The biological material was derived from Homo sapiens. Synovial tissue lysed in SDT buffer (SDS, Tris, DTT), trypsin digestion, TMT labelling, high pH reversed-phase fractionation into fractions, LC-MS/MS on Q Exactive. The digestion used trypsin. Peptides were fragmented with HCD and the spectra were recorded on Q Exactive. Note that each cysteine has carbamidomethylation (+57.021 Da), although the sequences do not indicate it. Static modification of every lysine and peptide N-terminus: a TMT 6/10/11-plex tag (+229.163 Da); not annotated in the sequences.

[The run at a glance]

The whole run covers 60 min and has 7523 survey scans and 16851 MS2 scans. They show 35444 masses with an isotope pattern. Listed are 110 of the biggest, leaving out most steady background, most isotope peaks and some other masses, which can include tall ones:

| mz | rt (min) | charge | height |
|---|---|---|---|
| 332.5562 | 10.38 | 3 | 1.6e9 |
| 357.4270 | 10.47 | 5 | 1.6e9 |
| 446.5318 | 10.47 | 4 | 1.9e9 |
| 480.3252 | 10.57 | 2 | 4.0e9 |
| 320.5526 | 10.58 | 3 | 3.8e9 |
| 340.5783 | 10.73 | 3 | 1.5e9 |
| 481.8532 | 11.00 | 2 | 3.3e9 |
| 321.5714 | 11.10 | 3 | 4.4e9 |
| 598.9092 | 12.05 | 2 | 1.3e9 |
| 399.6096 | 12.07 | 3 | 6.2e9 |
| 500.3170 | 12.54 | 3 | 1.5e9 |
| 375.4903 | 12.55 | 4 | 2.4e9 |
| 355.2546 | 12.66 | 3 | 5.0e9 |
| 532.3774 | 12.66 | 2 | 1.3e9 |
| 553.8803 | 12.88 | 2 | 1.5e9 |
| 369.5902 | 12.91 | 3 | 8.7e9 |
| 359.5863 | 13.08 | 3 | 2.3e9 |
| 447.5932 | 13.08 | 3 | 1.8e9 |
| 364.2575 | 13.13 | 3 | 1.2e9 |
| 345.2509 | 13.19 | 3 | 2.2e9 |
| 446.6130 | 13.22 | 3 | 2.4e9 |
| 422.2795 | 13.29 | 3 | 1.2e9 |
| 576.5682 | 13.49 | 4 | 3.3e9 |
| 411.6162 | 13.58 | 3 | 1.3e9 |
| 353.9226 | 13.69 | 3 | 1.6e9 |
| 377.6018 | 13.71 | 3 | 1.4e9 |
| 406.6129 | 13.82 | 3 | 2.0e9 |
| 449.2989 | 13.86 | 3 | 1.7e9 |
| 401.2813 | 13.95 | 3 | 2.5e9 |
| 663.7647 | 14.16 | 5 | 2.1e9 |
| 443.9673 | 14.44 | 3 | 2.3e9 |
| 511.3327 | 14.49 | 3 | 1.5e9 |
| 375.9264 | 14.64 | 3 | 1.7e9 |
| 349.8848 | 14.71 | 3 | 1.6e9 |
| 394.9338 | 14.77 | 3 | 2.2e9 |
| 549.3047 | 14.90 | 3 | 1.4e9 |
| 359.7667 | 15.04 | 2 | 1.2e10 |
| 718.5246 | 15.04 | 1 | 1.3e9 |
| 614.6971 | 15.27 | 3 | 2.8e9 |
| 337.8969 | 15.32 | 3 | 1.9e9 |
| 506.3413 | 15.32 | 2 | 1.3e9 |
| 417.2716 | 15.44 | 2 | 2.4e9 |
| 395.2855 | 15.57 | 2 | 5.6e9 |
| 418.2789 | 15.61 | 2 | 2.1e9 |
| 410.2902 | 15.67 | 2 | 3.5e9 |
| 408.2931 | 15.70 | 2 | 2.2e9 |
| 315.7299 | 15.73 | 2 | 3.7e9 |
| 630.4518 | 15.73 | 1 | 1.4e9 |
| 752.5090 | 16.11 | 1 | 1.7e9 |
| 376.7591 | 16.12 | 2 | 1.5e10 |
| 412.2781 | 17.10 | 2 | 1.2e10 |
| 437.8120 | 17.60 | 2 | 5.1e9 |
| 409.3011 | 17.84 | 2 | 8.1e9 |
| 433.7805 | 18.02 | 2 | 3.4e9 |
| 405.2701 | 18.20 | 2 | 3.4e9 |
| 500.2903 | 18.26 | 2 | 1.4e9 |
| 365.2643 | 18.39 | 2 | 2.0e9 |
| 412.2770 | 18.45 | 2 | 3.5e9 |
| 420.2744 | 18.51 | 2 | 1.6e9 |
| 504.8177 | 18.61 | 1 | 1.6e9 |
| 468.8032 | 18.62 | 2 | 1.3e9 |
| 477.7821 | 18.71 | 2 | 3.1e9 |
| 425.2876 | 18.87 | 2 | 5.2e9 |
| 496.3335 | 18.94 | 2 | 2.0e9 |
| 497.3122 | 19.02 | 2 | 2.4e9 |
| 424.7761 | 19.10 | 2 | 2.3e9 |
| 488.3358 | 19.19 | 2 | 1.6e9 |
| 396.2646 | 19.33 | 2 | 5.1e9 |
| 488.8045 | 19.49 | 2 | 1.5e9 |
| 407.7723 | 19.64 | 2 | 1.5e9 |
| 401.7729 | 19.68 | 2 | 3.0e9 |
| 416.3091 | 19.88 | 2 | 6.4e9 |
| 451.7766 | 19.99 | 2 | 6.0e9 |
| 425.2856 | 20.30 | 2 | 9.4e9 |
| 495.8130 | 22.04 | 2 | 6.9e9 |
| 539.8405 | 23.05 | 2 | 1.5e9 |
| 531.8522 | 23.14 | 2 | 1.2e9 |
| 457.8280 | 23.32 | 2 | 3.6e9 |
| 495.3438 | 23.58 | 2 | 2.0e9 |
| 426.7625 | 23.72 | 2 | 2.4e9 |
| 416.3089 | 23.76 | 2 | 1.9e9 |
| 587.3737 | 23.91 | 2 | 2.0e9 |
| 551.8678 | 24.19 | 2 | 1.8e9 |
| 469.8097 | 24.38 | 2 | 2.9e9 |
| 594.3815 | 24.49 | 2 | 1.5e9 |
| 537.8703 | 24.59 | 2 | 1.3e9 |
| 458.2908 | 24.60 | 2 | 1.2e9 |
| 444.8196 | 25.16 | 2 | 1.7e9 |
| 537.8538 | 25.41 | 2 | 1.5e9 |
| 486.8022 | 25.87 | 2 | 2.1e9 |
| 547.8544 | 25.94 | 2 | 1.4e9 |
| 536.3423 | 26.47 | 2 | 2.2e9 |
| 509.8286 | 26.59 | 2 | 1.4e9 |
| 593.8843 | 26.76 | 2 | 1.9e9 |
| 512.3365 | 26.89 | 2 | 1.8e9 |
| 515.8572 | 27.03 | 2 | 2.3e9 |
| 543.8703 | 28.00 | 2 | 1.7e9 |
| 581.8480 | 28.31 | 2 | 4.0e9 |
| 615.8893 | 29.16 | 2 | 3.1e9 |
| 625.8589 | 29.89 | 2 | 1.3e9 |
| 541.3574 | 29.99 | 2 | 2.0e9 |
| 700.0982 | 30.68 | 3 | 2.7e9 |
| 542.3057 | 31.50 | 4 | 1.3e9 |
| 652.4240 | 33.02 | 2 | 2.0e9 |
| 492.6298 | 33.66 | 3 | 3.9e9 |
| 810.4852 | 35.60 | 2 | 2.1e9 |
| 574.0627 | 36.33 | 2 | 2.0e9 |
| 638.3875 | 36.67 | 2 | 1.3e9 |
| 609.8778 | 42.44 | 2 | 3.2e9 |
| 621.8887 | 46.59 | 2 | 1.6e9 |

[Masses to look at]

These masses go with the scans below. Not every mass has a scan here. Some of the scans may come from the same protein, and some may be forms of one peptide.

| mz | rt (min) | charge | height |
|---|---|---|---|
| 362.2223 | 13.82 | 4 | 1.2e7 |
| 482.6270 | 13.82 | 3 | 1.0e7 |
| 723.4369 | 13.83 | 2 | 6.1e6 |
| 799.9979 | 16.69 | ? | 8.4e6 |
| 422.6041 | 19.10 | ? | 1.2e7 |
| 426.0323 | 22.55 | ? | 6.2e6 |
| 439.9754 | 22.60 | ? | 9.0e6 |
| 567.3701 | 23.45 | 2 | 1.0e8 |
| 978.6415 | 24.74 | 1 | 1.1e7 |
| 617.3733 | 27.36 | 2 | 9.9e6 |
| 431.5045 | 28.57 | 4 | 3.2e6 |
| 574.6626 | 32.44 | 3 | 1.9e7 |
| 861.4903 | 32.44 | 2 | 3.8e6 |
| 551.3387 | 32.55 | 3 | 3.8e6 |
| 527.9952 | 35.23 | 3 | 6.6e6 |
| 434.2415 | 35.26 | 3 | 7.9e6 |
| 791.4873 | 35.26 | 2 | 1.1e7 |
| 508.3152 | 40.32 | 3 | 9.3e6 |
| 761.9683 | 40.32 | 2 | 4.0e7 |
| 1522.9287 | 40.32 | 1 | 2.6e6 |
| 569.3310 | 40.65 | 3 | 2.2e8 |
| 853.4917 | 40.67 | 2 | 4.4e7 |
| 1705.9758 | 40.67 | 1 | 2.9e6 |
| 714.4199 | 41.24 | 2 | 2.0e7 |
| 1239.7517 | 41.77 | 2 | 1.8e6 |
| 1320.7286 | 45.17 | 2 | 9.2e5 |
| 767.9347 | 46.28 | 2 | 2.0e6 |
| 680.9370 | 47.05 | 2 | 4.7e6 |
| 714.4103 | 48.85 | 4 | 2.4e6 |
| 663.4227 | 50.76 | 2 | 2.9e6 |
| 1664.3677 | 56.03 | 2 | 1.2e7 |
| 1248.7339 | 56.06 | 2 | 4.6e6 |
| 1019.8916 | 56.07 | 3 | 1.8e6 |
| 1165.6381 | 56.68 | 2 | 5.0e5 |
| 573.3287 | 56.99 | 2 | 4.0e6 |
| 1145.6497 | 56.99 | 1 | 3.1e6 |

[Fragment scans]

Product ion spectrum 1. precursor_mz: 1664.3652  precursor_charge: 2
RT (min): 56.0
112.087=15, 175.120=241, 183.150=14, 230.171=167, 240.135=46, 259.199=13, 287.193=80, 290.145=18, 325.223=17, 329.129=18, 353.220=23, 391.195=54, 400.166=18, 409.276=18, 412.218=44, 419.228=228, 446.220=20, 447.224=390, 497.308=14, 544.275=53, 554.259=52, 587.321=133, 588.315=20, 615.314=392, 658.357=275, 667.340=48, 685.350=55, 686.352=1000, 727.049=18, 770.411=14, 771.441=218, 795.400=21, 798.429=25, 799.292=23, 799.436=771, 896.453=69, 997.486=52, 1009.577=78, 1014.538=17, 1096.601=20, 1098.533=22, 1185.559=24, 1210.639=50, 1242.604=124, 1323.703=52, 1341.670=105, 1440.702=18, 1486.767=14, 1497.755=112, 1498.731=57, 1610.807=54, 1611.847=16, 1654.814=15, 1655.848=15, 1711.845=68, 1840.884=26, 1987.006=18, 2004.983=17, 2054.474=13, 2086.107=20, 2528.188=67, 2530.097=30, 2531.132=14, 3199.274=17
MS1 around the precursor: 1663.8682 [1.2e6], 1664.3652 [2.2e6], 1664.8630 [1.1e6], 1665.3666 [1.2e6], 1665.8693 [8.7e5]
Putative IDs:
1. GCPAALPLSNLYETLGVVGSTTTQLYTDR via the M+1 peak (prob. 0.95)
From: Transforming growth factor-beta-induced protein ig-h3 (TGFBI, Q15582)
Ions assigned: 112.087: immonium R-NH3 | 175.120: y1 | 230.171: cleaved tag | 240.135: int PAA | 259.199: a1 | 287.193: b1 | 290.145: y2 | 329.129: int CPA | 353.220: int PAAL | 391.195: y3 | 400.166: int CPAA | 412.218: int PLSN | 419.228: a2 | 447.224: b2 | 544.275: b3 | 554.259: y4 | 587.321: a4 | 615.314: b4 | 658.357: a5 | 667.340: y5 | 686.352: b5 | 771.441: a6 | 795.400: y6 | 799.436: b6 | 896.453: y7 | 997.486: y8 | 1009.577: b8 | 1096.601: b9 | 1098.533: y9 | 1185.559: y10 | 1210.639: b10 | 1242.604: y11 | 1341.670: y12 | 1486.767: b12 | 1497.755: y14

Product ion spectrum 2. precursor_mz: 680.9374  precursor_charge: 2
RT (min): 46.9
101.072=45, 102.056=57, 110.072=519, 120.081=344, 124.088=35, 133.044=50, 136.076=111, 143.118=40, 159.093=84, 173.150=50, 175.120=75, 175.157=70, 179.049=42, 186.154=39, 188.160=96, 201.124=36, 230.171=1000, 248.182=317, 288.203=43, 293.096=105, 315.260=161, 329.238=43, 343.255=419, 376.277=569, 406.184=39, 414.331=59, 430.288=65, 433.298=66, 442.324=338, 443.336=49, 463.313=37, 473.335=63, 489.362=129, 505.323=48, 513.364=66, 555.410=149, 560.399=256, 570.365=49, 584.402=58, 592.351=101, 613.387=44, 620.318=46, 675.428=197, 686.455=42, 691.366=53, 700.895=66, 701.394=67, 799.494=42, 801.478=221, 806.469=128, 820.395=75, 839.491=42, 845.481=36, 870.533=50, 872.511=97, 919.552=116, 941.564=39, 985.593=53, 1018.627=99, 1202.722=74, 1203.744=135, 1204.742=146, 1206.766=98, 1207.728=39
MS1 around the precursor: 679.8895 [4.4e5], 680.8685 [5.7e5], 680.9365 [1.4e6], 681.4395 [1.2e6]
Putative IDs:
1. LVIMDALK (prob. 0.99)
From: Nicotinamide N-methyltransferase (NNMT, P40261)
Ions assigned: 230.171: cleaved tag | 315.260: a1 | 343.255: b1 | 376.277: y1 | 414.331: a2 | 442.324: b2 | 489.362: y2 | 555.410: b3 | 560.399: y3 | 675.428: y4 | 686.455: b4 | 801.478: b5 | 806.469: y5 | 872.511: b6 | 919.552: y6 | 985.593: b7 | 1018.627: y7

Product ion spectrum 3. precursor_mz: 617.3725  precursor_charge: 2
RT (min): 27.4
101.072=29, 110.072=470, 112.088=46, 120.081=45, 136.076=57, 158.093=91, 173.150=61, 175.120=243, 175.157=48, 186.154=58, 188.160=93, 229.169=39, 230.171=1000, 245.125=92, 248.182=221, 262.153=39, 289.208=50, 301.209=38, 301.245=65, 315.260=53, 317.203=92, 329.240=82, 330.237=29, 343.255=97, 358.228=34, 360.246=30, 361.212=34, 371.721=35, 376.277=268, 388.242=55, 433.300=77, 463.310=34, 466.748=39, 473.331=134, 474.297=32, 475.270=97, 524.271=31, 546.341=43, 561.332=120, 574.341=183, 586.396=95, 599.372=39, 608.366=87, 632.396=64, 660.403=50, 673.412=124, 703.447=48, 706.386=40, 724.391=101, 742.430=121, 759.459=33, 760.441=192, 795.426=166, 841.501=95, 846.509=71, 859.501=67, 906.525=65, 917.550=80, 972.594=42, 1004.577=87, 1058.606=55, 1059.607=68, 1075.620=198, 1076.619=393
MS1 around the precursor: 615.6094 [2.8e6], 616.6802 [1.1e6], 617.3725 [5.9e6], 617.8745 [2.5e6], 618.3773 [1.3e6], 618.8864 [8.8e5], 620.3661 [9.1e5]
Putative IDs:
1. SASVVSVISR (prob. 0.99)
From: Dolichyl-diphosphooligosaccharide--protein glycosyltransferase subunit DAD1 (DAD1, P61803)
Ions assigned: 112.088: immonium R-NH3 | 158.093: y1-NH3 | 175.120: y1 | 230.171: cleaved tag | 245.125: y2-NH3 | 262.153: y2 | 289.208: a1 | 317.203: b1 | 360.246: a2 | 371.721: y7-NH3²⁺ | 388.242: b2 | 474.297: y4 | 475.270: b3 | 561.332: y5 | 574.341: b4 | 608.366: parent-H2O²⁺ | 660.403: y6 | 673.412: b5 | 742.430: b6-H2O | 759.459: y7 | 760.441: b6 | 841.501: b7-H2O | 846.509: y8 | 859.501: b7 | 917.550: y9 | 972.594: b8 | 1059.607: b9

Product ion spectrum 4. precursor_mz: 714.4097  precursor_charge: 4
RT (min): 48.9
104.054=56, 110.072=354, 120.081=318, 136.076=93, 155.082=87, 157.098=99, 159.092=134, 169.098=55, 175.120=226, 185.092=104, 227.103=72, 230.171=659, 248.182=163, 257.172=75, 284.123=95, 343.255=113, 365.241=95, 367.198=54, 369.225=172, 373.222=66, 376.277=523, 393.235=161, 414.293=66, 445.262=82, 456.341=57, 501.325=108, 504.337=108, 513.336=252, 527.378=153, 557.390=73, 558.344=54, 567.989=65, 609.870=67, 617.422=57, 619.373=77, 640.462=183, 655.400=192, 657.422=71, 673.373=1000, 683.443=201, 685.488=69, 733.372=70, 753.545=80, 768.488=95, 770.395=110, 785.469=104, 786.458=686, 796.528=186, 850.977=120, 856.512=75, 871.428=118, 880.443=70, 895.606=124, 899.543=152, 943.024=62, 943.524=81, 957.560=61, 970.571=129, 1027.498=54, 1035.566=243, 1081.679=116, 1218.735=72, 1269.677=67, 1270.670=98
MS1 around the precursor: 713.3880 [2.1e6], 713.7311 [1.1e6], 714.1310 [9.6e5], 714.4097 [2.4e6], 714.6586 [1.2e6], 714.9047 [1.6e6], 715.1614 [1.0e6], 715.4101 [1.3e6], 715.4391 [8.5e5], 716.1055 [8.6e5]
Putative IDs:
1. NTLDLIAPSPADAQHWVLGLHK (prob. 0.99)
From: 1-phosphatidylinositol 4,5-bisphosphate phosphodiesterase delta-1 (PLCD1, P51178)
Ions assigned: 110.072: immonium H | 157.098: int PS-CO | 159.092: immonium W | 169.098: int AP | 185.092: int PS | 230.171: cleaved tag | 257.172: y2²⁺ | 284.123: int PAD | 376.277: y1 | 445.262: b2 | 513.336: y2 | 558.344: b3 | 609.870: y8²⁺ | 673.373: b4 | 683.443: y4 | 786.458: b5 | 796.528: y5 | 850.977: y13²⁺ | 899.543: b6 | 943.024: y15²⁺ | 943.524: y15²⁺ 13C | 970.571: b7 | 1081.679: y7 | 1218.735: y8

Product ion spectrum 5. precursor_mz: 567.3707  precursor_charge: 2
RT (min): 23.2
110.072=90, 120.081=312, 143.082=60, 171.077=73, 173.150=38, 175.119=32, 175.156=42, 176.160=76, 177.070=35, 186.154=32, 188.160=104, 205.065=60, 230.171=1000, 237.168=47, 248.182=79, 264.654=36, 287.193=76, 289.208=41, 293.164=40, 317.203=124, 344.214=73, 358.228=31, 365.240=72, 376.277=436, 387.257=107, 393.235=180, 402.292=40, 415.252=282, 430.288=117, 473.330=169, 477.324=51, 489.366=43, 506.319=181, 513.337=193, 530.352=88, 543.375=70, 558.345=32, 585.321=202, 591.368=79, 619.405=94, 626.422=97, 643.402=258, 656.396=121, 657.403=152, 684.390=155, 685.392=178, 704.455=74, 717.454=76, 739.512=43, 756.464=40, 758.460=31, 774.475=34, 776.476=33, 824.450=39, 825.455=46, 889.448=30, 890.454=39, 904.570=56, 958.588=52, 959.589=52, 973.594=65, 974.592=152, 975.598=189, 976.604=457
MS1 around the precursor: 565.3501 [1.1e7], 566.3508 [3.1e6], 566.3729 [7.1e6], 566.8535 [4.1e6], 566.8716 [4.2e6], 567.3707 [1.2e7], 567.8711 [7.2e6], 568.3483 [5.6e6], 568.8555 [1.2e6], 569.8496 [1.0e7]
Putative IDs: no peptide assigned

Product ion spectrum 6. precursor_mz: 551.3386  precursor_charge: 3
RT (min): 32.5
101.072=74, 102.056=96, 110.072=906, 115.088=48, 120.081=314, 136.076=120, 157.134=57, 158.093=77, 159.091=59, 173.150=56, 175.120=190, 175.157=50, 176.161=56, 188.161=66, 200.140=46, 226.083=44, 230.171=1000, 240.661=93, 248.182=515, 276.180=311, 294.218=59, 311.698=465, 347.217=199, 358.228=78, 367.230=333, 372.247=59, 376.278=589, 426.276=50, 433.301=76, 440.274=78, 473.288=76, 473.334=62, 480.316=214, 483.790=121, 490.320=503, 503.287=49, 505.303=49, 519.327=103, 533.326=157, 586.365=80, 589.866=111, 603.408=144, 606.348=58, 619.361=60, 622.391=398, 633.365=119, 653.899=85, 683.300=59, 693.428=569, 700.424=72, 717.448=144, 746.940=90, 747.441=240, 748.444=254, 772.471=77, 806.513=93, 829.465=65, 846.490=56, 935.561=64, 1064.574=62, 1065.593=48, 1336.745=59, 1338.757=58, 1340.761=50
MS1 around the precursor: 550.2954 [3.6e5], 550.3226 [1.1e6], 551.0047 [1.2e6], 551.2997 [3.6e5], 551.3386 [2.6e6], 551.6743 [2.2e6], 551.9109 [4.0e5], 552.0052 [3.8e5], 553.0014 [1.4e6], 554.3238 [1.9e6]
Putative IDs:
1. HLAAALENLNK (prob. 0.99)
From: WASH complex subunit 5 (WASHC5, Q12768)
Ions assigned: 102.056: immonium E | 110.072: immonium H | 230.171: cleaved tag | 240.661: b2²⁺ | 276.180: b3²⁺ | 311.698: b4²⁺ | 347.217: b5²⁺ | 367.230: b1 | 376.278: y1 | 480.316: b2 | 490.320: y2 | 603.408: y3 | 622.391: b4 | 693.428: b5 | 700.424: y4-NH3 | 717.448: y4 | 806.513: b6 | 829.465: y5-NH3 | 846.490: y5 | 935.561: b7

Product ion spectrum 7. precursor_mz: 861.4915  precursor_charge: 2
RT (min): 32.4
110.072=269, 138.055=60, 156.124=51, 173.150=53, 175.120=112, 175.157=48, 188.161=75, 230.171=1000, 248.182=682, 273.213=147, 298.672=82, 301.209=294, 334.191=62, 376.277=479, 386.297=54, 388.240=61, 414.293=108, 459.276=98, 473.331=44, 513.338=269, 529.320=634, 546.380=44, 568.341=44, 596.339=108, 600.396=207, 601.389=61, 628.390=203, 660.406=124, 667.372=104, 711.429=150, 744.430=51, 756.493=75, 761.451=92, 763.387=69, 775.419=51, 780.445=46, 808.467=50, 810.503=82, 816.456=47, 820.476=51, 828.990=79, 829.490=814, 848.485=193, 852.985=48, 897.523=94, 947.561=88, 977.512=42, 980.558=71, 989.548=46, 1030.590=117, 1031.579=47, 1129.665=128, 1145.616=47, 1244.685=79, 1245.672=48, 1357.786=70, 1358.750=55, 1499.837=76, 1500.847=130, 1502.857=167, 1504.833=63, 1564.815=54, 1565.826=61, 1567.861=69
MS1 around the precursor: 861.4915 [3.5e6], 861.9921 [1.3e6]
Putative IDs:
1. ALDVM(ox)VSTFHK (prob. 0.99)
From: Protein S100-A4 (S100A4, P26447)
Ions assigned: 110.072: immonium H | 230.171: cleaved tag | 273.213: a1 | 301.209: b1 | 376.277: y1 | 386.297: a2 | 414.293: b2 | 513.338: y2 | 529.320: b3 | 600.396: a4 | 628.390: b4 | 660.406: y3 | 711.429: b5-CH4SO | 744.430: y4-NH3 | 761.451: y4 | 775.419: b5 | 829.490: parent-CH4SO²⁺ | 848.485: y5 | 852.985: parent-NH3²⁺ | 897.523: b7-CH4SO | 947.561: y6 | 1030.590: y7-CH4SO | 1129.665: y8-CH4SO | 1244.685: y9-CH4SO

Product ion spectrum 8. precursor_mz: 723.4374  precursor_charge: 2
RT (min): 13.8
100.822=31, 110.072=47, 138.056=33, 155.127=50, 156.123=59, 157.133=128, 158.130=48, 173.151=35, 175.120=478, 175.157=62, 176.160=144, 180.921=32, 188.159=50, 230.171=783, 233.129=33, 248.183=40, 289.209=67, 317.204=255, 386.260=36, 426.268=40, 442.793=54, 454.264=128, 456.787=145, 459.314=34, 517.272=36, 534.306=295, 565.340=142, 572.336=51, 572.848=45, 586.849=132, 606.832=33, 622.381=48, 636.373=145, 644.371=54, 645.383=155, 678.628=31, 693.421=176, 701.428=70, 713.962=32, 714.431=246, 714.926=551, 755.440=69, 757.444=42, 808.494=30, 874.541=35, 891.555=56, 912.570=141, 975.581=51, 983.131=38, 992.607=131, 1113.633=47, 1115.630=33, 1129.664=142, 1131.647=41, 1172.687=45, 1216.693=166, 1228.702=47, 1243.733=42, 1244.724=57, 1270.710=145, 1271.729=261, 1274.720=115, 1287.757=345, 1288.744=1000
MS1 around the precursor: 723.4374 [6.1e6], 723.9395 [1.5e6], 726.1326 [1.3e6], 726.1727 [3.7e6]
Putative IDs:
1. SHTKPYVR (prob. 0.98)
From: Large ribosomal subunit protein eL18 (RPL18, Q07020)
Ions assigned: 110.072: immonium H | 175.120: y1 | 230.171: cleaved tag | 289.209: a1 | 317.204: b1 | 426.268: a2 | 454.264: b2 | 456.787: b4²⁺ | 459.314: int TK | 517.272: y4-NH3 | 534.306: y4 | 565.340: y7²⁺ | 586.849: b6²⁺ | 636.373: b7²⁺ | 714.431: parent-H2O²⁺ | 714.926: parent-NH3²⁺ | 874.541: y5-NH3 | 891.555: y5 | 912.570: b4 | 975.581: y6-NH3 | 992.607: y6 | 1129.664: y7 | 1172.687: b6

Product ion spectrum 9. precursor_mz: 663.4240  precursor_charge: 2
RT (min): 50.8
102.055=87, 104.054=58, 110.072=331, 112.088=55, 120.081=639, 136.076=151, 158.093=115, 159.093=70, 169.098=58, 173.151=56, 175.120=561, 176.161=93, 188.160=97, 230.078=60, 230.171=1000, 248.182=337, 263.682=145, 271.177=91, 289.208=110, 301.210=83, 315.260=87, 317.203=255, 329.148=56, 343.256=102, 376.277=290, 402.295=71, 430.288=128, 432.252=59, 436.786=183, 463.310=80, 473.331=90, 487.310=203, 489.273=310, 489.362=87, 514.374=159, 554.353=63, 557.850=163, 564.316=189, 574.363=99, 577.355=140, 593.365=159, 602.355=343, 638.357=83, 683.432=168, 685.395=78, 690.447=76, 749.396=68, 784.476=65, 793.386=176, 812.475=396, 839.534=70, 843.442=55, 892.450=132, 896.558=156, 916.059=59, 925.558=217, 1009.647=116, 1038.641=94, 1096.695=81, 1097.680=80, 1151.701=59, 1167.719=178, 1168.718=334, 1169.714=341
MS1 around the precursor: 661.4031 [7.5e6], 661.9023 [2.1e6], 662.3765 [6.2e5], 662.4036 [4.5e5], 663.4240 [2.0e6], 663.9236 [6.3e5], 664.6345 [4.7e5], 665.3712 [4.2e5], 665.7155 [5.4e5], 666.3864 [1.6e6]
Putative IDs:
1. SLGPVELLLR (prob. 0.99)
From: Serine/threonine-protein kinase N1 (PKN1, Q16512)
Ions assigned: 102.055: immonium E | 112.088: immonium R-NH3 | 158.093: y1-NH3 | 175.120: y1 | 230.171: cleaved tag | 271.177: y2-NH3 | 289.208: a1 | 317.203: b1 | 402.295: a2 | 430.288: b2 | 487.310: b3 | 514.374: y4 | 683.432: b5 | 784.476: a6 | 812.475: b6 | 839.534: y7 | 896.558: y8 | 925.558: b7 | 1009.647: y9 | 1038.641: b8

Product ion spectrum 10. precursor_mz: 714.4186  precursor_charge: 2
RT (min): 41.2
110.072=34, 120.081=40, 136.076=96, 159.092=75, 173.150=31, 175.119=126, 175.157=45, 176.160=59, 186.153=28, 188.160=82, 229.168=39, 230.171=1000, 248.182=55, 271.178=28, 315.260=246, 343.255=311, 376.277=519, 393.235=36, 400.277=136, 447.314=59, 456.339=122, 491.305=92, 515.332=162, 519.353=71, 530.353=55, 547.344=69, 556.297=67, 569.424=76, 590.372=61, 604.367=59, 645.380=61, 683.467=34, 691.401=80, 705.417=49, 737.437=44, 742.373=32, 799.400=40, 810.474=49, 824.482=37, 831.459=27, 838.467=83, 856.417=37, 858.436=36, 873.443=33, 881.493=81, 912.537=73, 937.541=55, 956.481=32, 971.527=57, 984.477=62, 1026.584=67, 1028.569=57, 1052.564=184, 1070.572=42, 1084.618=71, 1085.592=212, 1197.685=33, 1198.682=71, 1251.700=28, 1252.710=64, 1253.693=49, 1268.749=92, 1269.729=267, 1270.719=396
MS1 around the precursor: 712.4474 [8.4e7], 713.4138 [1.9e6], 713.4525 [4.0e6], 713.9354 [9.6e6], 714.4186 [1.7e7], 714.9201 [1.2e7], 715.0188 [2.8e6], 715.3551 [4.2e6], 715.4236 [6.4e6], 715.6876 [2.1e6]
Putative IDs:
1. IGFGSFVDK (prob. 0.60)
2. LGFGSFVDK (prob. 0.35)
Leucine and isoleucine cannot be told apart here.
From: Integrin beta-2 (ITGB2, P05107) (or a close relative)
Ions assigned (first sequence): 120.081: immonium F | 230.171: cleaved tag | 315.260: a1 | 343.255: b1 | 376.277: y1 | 400.277: b2 | 491.305: y2 | 519.353: a3 | 547.344: b3 | 590.372: y3 | 604.367: b4 | 691.401: b5 | 705.417: parent-H2O²⁺ | 737.437: y4 | 810.474: a6 | 824.482: y5 | 838.467: b6 | 881.493: y6 | 937.541: b7 | 1028.569: y7 | 1052.564: b8 | 1085.592: y8

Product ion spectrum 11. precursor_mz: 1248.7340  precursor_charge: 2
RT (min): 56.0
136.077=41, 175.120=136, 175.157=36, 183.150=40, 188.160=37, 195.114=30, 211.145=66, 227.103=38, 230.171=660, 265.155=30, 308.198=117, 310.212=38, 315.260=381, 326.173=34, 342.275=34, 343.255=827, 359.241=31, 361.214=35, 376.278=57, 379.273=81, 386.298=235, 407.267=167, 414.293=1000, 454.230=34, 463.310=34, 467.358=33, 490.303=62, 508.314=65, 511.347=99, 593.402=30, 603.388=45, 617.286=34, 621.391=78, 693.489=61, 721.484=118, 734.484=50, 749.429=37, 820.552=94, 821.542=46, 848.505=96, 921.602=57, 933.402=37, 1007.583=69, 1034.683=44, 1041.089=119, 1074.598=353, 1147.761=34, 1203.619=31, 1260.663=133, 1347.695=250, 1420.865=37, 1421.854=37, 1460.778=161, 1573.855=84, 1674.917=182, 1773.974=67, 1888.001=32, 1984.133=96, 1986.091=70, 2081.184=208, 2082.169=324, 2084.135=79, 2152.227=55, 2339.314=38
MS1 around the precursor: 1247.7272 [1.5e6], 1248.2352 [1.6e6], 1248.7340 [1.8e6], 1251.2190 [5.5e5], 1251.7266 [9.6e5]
Putative IDs: none found
A peptide near this m/z would explain some peaks: LAPPLVTLLSGEPEVQYVALR (2+, m/z 1247.73): 175.120: y1 | 359.241: y3 | 414.293: b2 | 511.347: b3 | 721.484: b5 | 749.429: y6 | 820.552: b6 | 848.505: y7 | 921.602: b7 | 1034.683: b8 | 1074.598: y9 | 1147.761: b9 | 1260.663: y11 | 1347.695: y12 | 1420.865: b12 | 1460.778: y13 | 1573.855: y14 | 1674.917: y15 | 1773.974: y16

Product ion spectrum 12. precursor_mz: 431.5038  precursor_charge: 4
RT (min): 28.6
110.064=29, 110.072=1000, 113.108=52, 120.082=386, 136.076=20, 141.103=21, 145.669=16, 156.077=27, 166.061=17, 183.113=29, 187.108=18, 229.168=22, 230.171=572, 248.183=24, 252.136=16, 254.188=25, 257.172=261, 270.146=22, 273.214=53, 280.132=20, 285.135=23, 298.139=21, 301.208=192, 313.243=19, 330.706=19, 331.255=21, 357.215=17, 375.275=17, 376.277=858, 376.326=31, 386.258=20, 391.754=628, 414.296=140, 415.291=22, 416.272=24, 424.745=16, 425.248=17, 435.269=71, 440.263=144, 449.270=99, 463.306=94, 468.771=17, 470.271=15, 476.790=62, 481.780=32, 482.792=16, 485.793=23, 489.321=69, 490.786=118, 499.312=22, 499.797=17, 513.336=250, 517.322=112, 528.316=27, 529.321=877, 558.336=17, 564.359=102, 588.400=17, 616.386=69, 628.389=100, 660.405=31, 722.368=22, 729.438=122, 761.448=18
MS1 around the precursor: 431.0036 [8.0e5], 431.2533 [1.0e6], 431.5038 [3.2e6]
Putative IDs:
1. ALDVM(ox)VSTFHK via the M+1 peak (prob. 0.90)
From: Protein S100-A4 (S100A4, P26447)
Ions assigned: 110.072: immonium H | 120.082: immonium F | 187.108: int VS | 230.171: cleaved tag | 257.172: y2²⁺ | 273.214: a1 | 285.135: int FH | 301.208: b1 | 330.706: y3²⁺ | 376.277: y1 | 414.296: b2 | 424.745: y5²⁺ | 425.248: y5²⁺ 13C | 513.336: y2 | 529.321: b3 | 628.389: b4 | 660.405: y3 | 761.448: y4

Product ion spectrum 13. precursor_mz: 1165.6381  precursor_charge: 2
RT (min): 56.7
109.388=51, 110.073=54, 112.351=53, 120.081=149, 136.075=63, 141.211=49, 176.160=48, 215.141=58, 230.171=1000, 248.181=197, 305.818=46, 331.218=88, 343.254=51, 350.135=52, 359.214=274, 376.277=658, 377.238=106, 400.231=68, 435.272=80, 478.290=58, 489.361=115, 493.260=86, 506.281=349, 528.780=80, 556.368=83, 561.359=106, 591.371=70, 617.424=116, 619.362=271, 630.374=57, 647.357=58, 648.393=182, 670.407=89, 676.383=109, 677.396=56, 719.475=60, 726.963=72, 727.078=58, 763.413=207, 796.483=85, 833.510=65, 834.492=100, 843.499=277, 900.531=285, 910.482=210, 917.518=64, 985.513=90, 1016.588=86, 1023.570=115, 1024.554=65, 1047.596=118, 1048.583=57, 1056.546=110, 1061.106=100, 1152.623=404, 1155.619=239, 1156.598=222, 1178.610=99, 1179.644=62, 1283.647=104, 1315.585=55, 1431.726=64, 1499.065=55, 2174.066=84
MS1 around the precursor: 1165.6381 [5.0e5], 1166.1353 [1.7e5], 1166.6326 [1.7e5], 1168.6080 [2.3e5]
Putative IDs:
1. EFIGSFLEMFGPEGALK (prob. 0.99)
From: Choline-phosphate cytidylyltransferase A (PCYT1A, P49585)
Ions assigned: 120.081: immonium F | 230.171: cleaved tag | 331.218: a1 | 359.214: b1 | 376.277: y1 | 478.290: a2 | 489.361: y2 | 506.281: b2 | 591.371: a3 | 617.424: y4 | 619.362: b3 | 648.393: a4 | 676.383: b4 | 763.413: b5 | 843.499: y6 | 900.531: y7 | 910.482: b6 | 1023.570: b7 | 1047.596: y8 | 1152.623: b8 | 1283.647: b9

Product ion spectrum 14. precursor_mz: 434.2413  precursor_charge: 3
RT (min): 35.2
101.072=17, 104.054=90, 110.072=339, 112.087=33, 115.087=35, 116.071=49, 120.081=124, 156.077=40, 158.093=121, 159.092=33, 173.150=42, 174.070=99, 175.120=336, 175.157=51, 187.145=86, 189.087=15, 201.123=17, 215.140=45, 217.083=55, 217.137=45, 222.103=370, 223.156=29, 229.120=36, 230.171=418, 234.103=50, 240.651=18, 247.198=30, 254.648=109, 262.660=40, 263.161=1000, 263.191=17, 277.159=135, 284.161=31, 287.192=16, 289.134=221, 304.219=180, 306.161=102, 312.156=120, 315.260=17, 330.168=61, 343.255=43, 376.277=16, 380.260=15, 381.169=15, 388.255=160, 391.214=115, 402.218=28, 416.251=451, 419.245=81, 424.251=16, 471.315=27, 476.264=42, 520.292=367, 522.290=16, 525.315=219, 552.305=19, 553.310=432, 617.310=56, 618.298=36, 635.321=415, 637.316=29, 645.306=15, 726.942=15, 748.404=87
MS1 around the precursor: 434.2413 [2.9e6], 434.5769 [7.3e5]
Putative IDs:
1. WHIDTIMR (prob. 0.99)
From: AP-1 complex subunit gamma-1 (AP1G1, O43747)
Ions assigned: 104.054: immonium M | 110.072: immonium H | 112.087: immonium R-NH3 | 158.093: y1-NH3 | 159.092: immonium W | 175.120: y1 | 187.145: int TI-CO | 189.087: int DT-CO | 201.123: int ID-CO | 215.140: int TI | 217.083: int DT | 229.120: int ID | 230.171: cleaved tag | 277.159: b2²⁺ | 289.134: y2-NH3 | 306.161: y2 | 312.156: int IDT-H2O | 330.168: int IDT | 388.255: a1 | 391.214: b4²⁺ | 402.218: y3-NH3 | 416.251: b1 | 419.245: y3 | 520.292: y4 | 525.315: a2 | 553.310: b2 | 617.310: y5-H2O | 618.298: y5-NH3 | 635.321: y5 | 748.404: y6

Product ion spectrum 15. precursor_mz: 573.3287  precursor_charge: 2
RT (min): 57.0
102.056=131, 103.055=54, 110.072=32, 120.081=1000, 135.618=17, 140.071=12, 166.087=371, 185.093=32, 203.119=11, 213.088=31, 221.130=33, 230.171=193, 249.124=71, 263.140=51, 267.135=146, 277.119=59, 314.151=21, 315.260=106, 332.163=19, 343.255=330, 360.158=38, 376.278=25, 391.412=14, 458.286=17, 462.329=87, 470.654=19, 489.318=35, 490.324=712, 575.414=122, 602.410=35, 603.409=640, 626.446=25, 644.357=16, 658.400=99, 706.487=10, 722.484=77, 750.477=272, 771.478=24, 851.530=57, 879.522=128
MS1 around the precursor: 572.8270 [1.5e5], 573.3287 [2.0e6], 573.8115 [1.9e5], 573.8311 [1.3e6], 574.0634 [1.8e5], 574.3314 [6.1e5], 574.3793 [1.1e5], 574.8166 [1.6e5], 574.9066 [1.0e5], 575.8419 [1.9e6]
Putative IDs:
1. LFIFETF (prob. 0.99)
From: Eukaryotic translation initiation factor 3 subunit E (EIF3E, P60228)
Ions assigned: 102.056: immonium E | 120.081: immonium F | 166.087: y1 | 230.171: cleaved tag | 249.124: y2-H2O | 267.135: y2 | 277.119: int FE | 315.260: a1 | 343.255: b1 | 462.329: a2 | 490.324: b2 | 575.414: a3 | 603.409: b3 | 722.484: a4 | 750.477: b4 | 851.530: a5 | 879.522: b5

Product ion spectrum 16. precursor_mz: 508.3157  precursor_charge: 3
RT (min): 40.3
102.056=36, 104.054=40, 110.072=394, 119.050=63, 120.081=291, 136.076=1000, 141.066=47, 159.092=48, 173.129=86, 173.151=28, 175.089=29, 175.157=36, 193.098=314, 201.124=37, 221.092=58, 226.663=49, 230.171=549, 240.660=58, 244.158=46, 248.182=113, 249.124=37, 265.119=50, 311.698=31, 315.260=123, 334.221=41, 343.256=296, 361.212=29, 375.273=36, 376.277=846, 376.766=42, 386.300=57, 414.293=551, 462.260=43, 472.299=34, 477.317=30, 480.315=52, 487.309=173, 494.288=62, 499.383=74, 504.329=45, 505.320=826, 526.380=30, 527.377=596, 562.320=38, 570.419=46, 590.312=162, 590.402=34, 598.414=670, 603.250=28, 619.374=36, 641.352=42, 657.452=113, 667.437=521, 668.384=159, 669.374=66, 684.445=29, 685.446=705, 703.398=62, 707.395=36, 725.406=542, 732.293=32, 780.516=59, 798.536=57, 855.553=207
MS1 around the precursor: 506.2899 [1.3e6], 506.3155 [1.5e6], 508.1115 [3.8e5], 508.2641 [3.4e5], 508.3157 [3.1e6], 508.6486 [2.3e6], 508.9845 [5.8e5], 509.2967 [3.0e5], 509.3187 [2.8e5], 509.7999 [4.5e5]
Putative IDs:
1. LALASLGYEK (prob. 0.99)
From: Programmed cell death 6-interacting protein (PDCD6IP, Q8WUM4)
Ions assigned: 102.056: immonium E | 136.076: immonium Y | 173.129: int SL-CO | 193.098: int GY-CO | 201.124: int SL | 221.092: int GY | 230.171: cleaved tag | 244.158: y2-H2O²⁺ | 315.260: a1 | 343.256: b1 | 376.277: y1 | 386.300: a2 | 414.293: b2 | 487.309: y2-H2O | 499.383: a3 | 505.320: y2 | 527.377: b3 | 570.419: a4 | 598.414: b4 | 657.452: a5 | 667.437: b5-H2O | 668.384: y3 | 685.446: b5 | 707.395: y4-H2O | 725.406: y4 | 780.516: b6-H2O | 798.536: b6 | 855.553: b7

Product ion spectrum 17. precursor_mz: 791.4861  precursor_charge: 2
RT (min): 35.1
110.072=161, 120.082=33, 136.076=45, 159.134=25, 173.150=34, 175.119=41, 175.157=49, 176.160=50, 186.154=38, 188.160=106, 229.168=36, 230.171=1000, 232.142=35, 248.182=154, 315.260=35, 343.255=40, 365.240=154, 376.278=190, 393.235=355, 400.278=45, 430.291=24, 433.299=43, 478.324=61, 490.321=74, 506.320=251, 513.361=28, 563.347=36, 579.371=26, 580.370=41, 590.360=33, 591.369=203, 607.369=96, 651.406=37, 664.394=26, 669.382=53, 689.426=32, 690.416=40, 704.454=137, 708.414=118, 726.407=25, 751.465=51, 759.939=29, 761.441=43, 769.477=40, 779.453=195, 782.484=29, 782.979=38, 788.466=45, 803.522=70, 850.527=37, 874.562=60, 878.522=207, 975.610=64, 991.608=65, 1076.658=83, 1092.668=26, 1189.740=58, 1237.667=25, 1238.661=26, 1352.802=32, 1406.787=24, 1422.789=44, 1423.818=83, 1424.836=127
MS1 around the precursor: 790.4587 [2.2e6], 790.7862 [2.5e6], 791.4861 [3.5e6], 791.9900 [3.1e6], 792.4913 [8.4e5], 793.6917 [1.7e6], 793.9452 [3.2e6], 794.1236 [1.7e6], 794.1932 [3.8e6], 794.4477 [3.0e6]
Putative IDs:
1. YLTTAVITNK (prob. 0.99)
From: Eukaryotic translation initiation factor 3 subunit E (EIF3E, P60228)
Ions assigned: 136.076: immonium Y | 230.171: cleaved tag | 365.240: a1 | 376.278: y1 | 393.235: b1 | 478.324: a2 | 490.321: y2 | 506.320: b2 | 579.371: a3 | 591.369: y3 | 607.369: b3 | 704.454: y4 | 708.414: b4 | 761.441: b5-H2O | 779.453: b5 | 782.484: parent-H2O²⁺ | 782.979: parent-NH3²⁺ | 803.522: y5 | 850.527: a6 | 874.562: y6 | 878.522: b6 | 975.610: y7 | 991.608: b7 | 1076.658: y8 | 1189.740: y9

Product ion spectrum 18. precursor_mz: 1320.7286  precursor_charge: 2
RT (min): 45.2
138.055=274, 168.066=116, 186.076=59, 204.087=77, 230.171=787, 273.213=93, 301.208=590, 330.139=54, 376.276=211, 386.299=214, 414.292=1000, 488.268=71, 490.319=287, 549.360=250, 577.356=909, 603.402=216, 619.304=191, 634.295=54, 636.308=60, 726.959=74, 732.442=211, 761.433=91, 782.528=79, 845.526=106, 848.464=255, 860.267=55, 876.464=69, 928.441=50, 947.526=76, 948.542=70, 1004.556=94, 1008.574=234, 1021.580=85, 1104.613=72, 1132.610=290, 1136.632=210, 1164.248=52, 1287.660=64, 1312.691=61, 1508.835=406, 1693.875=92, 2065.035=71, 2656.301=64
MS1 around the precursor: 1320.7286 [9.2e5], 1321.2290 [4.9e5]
Putative IDs:
1. ALYPSSVGQPFQGAYLEINK (prob. 0.99)
From: Unconventional myosin-Ib (MYO1B, O43795)
Ions assigned: 230.171: cleaved tag | 273.213: a1 | 301.208: b1 | 376.276: y1 | 386.299: a2 | 414.292: b2 | 490.319: y2 | 549.360: a3 | 577.356: b3 | 603.402: y3 | 732.442: y4 | 761.433: b5 | 845.526: y5 | 848.464: b6 | 947.526: b7 | 1004.556: b8 | 1008.574: y6 | 1132.610: b9 | 1136.632: y8 | 1508.835: y11

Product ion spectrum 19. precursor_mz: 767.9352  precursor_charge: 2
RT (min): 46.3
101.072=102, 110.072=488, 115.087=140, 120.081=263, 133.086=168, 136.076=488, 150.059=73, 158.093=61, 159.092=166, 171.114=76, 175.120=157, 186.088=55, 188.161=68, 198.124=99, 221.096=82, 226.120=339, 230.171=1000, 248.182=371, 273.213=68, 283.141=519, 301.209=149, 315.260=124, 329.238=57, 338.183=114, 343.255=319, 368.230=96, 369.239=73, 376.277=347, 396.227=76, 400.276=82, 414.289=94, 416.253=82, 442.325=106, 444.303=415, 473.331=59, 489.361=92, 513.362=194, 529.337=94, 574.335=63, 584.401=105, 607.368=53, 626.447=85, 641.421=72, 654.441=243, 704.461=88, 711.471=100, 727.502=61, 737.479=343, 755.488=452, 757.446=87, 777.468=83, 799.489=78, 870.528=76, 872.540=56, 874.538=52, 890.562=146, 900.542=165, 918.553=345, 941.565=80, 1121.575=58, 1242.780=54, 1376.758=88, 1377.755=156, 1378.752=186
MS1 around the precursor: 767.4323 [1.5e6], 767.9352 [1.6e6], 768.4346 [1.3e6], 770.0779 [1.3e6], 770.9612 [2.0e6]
Putative IDs:
1. AIVQQWLEYR (prob. 0.75)
From: Eukaryotic translation elongation factor 1 epsilon-1 (EEF1E1, O43324), if the peptide is right
Ions assigned: 101.072: immonium Q | 136.076: immonium Y | 158.093: y1-NH3 | 159.092: immonium W | 175.120: y1 | 230.171: cleaved tag | 273.213: a1 | 301.209: b1 | 338.183: y2 | 414.289: b2 | 513.362: b3 | 641.421: b4 | 1121.575: y8

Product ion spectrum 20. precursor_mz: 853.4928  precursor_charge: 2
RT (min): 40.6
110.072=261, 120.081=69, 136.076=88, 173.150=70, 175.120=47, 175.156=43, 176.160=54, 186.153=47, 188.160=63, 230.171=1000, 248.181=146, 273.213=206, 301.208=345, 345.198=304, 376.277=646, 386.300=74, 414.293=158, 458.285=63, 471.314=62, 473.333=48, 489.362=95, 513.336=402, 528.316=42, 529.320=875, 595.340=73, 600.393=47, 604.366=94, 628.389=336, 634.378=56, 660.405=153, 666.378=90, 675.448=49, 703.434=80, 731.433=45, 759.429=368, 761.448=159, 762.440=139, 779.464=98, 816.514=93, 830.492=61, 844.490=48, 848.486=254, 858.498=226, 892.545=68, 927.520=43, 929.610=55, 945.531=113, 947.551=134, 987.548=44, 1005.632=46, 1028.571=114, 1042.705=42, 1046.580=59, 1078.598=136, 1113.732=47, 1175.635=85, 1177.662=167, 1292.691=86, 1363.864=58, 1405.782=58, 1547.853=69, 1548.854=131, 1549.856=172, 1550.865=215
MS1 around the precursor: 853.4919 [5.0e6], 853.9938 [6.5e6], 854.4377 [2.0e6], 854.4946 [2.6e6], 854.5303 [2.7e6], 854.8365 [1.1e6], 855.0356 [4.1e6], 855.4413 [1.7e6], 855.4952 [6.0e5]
Compared with scan 7, the neutral mass is about 16.00 Da lighter. Shared peaks include scan 7's b3, b4, y1, y2, y3, y4, y5 and y6. Shifted by that mass: scan 7's b5 to 759.429.
Putative IDs:
1. ALDVMVSTFHK (prob. 0.99)
From: Protein S100-A4 (S100A4, P26447)
Ions assigned: 110.072: immonium H | 120.081: immonium F | 230.171: cleaved tag | 273.213: a1 | 301.208: b1 | 376.277: y1 | 386.300: a2 | 414.293: b2 | 513.336: y2 | 529.320: b3 | 600.393: a4 | 628.389: b4 | 660.405: y3 | 731.433: a5 | 759.429: b5 | 761.448: y4 | 844.490: parent-H2O²⁺ | 848.486: y5 | 858.498: b6 | 927.520: b7-H2O | 945.531: b7 | 947.551: y6 | 1028.571: b8-H2O | 1046.580: b8 | 1078.598: y7 | 1175.635: b9-H2O | 1177.662: y8 | 1292.691: y9 | 1405.782: y10

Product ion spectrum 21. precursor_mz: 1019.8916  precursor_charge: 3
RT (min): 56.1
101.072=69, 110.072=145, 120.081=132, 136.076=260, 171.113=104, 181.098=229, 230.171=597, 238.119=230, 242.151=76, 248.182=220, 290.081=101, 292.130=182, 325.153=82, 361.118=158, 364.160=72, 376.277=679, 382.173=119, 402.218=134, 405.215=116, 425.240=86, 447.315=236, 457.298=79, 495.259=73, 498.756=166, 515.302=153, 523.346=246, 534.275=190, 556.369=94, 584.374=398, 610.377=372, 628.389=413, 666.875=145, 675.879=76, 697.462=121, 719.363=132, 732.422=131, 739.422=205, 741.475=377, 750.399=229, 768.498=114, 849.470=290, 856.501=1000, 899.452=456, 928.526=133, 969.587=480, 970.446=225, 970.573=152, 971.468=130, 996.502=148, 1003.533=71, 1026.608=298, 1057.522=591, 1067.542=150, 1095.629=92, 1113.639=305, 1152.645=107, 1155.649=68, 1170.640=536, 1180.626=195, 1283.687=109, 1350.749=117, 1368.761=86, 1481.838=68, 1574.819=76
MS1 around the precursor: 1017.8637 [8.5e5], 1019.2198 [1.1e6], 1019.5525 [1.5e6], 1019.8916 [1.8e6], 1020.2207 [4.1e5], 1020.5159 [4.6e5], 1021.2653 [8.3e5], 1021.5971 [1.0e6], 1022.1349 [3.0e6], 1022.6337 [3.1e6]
Putative IDs:
1. GDLLIDIGSGPTIYQLLSACESFK via the M+2 peak (prob. 0.99)
From: Nicotinamide N-methyltransferase (NNMT, P40261)
Ions assigned: 101.072: immonium Q | 120.081: immonium F | 136.076: immonium Y | 171.113: int IG | 230.171: cleaved tag | 242.151: int QL | 290.081: int CE | 292.130: int YQ | 361.118: int ACE | 376.277: y1 | 402.218: b2 | 405.215: int IYQ | 515.302: b3 | 523.346: y2 | 610.377: y3 | 628.389: b4 | 739.422: y4 | 741.475: b5 | 856.501: b6 | 899.452: y5 | 969.587: b7 | 1026.608: b8 | 1057.522: y7 | 1095.629: b9-H2O | 1113.639: b9 | 1152.645: b10-H2O | 1283.687: y9 | 1350.749: b12-H2O | 1368.761: b12 | 1481.838: b13 | 1574.819: y11

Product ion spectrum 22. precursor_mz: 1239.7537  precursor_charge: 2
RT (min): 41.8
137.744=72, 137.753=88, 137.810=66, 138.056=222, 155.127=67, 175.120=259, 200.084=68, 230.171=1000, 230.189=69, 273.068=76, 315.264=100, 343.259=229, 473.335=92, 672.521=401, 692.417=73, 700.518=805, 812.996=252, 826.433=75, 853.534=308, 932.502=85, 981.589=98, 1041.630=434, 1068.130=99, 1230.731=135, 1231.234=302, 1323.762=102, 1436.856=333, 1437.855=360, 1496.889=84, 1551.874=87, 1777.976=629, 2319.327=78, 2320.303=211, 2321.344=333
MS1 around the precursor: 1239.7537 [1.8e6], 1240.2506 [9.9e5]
Putative IDs: no peptide assigned

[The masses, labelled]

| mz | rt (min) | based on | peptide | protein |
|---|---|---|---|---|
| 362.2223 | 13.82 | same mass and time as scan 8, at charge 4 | SHTKPYVR | RPL18 |
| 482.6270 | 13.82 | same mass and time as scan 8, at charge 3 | SHTKPYVR | RPL18 |
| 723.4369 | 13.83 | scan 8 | SHTKPYVR | RPL18 |
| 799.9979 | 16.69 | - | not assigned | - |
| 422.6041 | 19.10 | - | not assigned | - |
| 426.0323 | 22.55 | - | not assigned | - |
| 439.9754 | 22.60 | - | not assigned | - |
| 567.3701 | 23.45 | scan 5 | not assigned | - |
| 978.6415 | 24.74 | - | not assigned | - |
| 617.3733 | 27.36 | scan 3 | SASVVSVISR | DAD1 |
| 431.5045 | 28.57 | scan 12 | ALDVM(ox)VSTFHK via the M+1 peak | S100A4 |
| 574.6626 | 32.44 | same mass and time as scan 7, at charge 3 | ALDVM(ox)VSTFHK | S100A4 |
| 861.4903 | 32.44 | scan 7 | ALDVM(ox)VSTFHK | S100A4 |
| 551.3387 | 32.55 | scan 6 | HLAAALENLNK | WASHC5 |
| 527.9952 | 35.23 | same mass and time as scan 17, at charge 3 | YLTTAVITNK | EIF3E |
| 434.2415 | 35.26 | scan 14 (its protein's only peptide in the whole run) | WHIDTIMR | AP1G1 (rests on one peptide) |
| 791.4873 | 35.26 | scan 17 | YLTTAVITNK | EIF3E |
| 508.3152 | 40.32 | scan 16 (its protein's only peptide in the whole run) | LALASLGYEK | PDCD6IP (rests on one peptide) |
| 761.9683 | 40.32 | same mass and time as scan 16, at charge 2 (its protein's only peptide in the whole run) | LALASLGYEK | PDCD6IP (rests on one peptide) |
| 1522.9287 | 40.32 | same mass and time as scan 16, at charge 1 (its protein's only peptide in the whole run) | LALASLGYEK | PDCD6IP (rests on one peptide) |
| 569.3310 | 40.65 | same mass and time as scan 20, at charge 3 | ALDVMVSTFHK | S100A4 |
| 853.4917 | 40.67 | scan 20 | ALDVMVSTFHK | S100A4 |
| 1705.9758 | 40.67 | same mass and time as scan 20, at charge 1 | ALDVMVSTFHK | S100A4 |
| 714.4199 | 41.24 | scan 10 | IGFGSFVDK (I or L uncertain) | ITGB2 (or a close relative) |
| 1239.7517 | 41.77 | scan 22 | not assigned | - |
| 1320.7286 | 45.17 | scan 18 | ALYPSSVGQPFQGAYLEINK | MYO1B |
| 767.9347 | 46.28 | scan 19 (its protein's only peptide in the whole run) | AIVQQWLEYR (uncertain) | EEF1E1, if the peptide is right (rests on one peptide) |
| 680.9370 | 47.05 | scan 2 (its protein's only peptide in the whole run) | LVIMDALK | NNMT (rests on one peptide) |
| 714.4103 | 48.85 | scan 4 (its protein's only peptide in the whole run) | NTLDLIAPSPADAQHWVLGLHK | PLCD1 (rests on one peptide) |
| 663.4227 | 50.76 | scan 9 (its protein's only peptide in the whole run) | SLGPVELLLR | PKN1 (rests on one peptide) |
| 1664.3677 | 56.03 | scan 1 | GCPAALPLSNLYETLGVVGSTTTQLYTDR via the M+1 peak | TGFBI |
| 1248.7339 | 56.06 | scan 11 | not assigned | - |
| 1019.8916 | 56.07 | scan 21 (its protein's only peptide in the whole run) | GDLLIDIGSGPTIYQLLSACESFK via the M+2 peak | NNMT (rests on one peptide) |
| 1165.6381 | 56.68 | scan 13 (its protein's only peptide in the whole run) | EFIGSFLEMFGPEGALK | PCYT1A (rests on one peptide) |
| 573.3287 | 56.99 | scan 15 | LFIFETF | EIF3E |
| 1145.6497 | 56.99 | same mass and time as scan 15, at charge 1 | LFIFETF | EIF3E |

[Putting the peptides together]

- Scans 2 and 21: 2 peptides of Nicotinamide N-methyltransferase (NNMT, P40261). These scans cover residues 56-79 and 193-200 of its 264 residues.
- Scans 15 and 17: 2 peptides of Eukaryotic translation initiation factor 3 subunit E (EIF3E, P60228). These scans cover residues 256-265 and 338-344 of its 445 residues.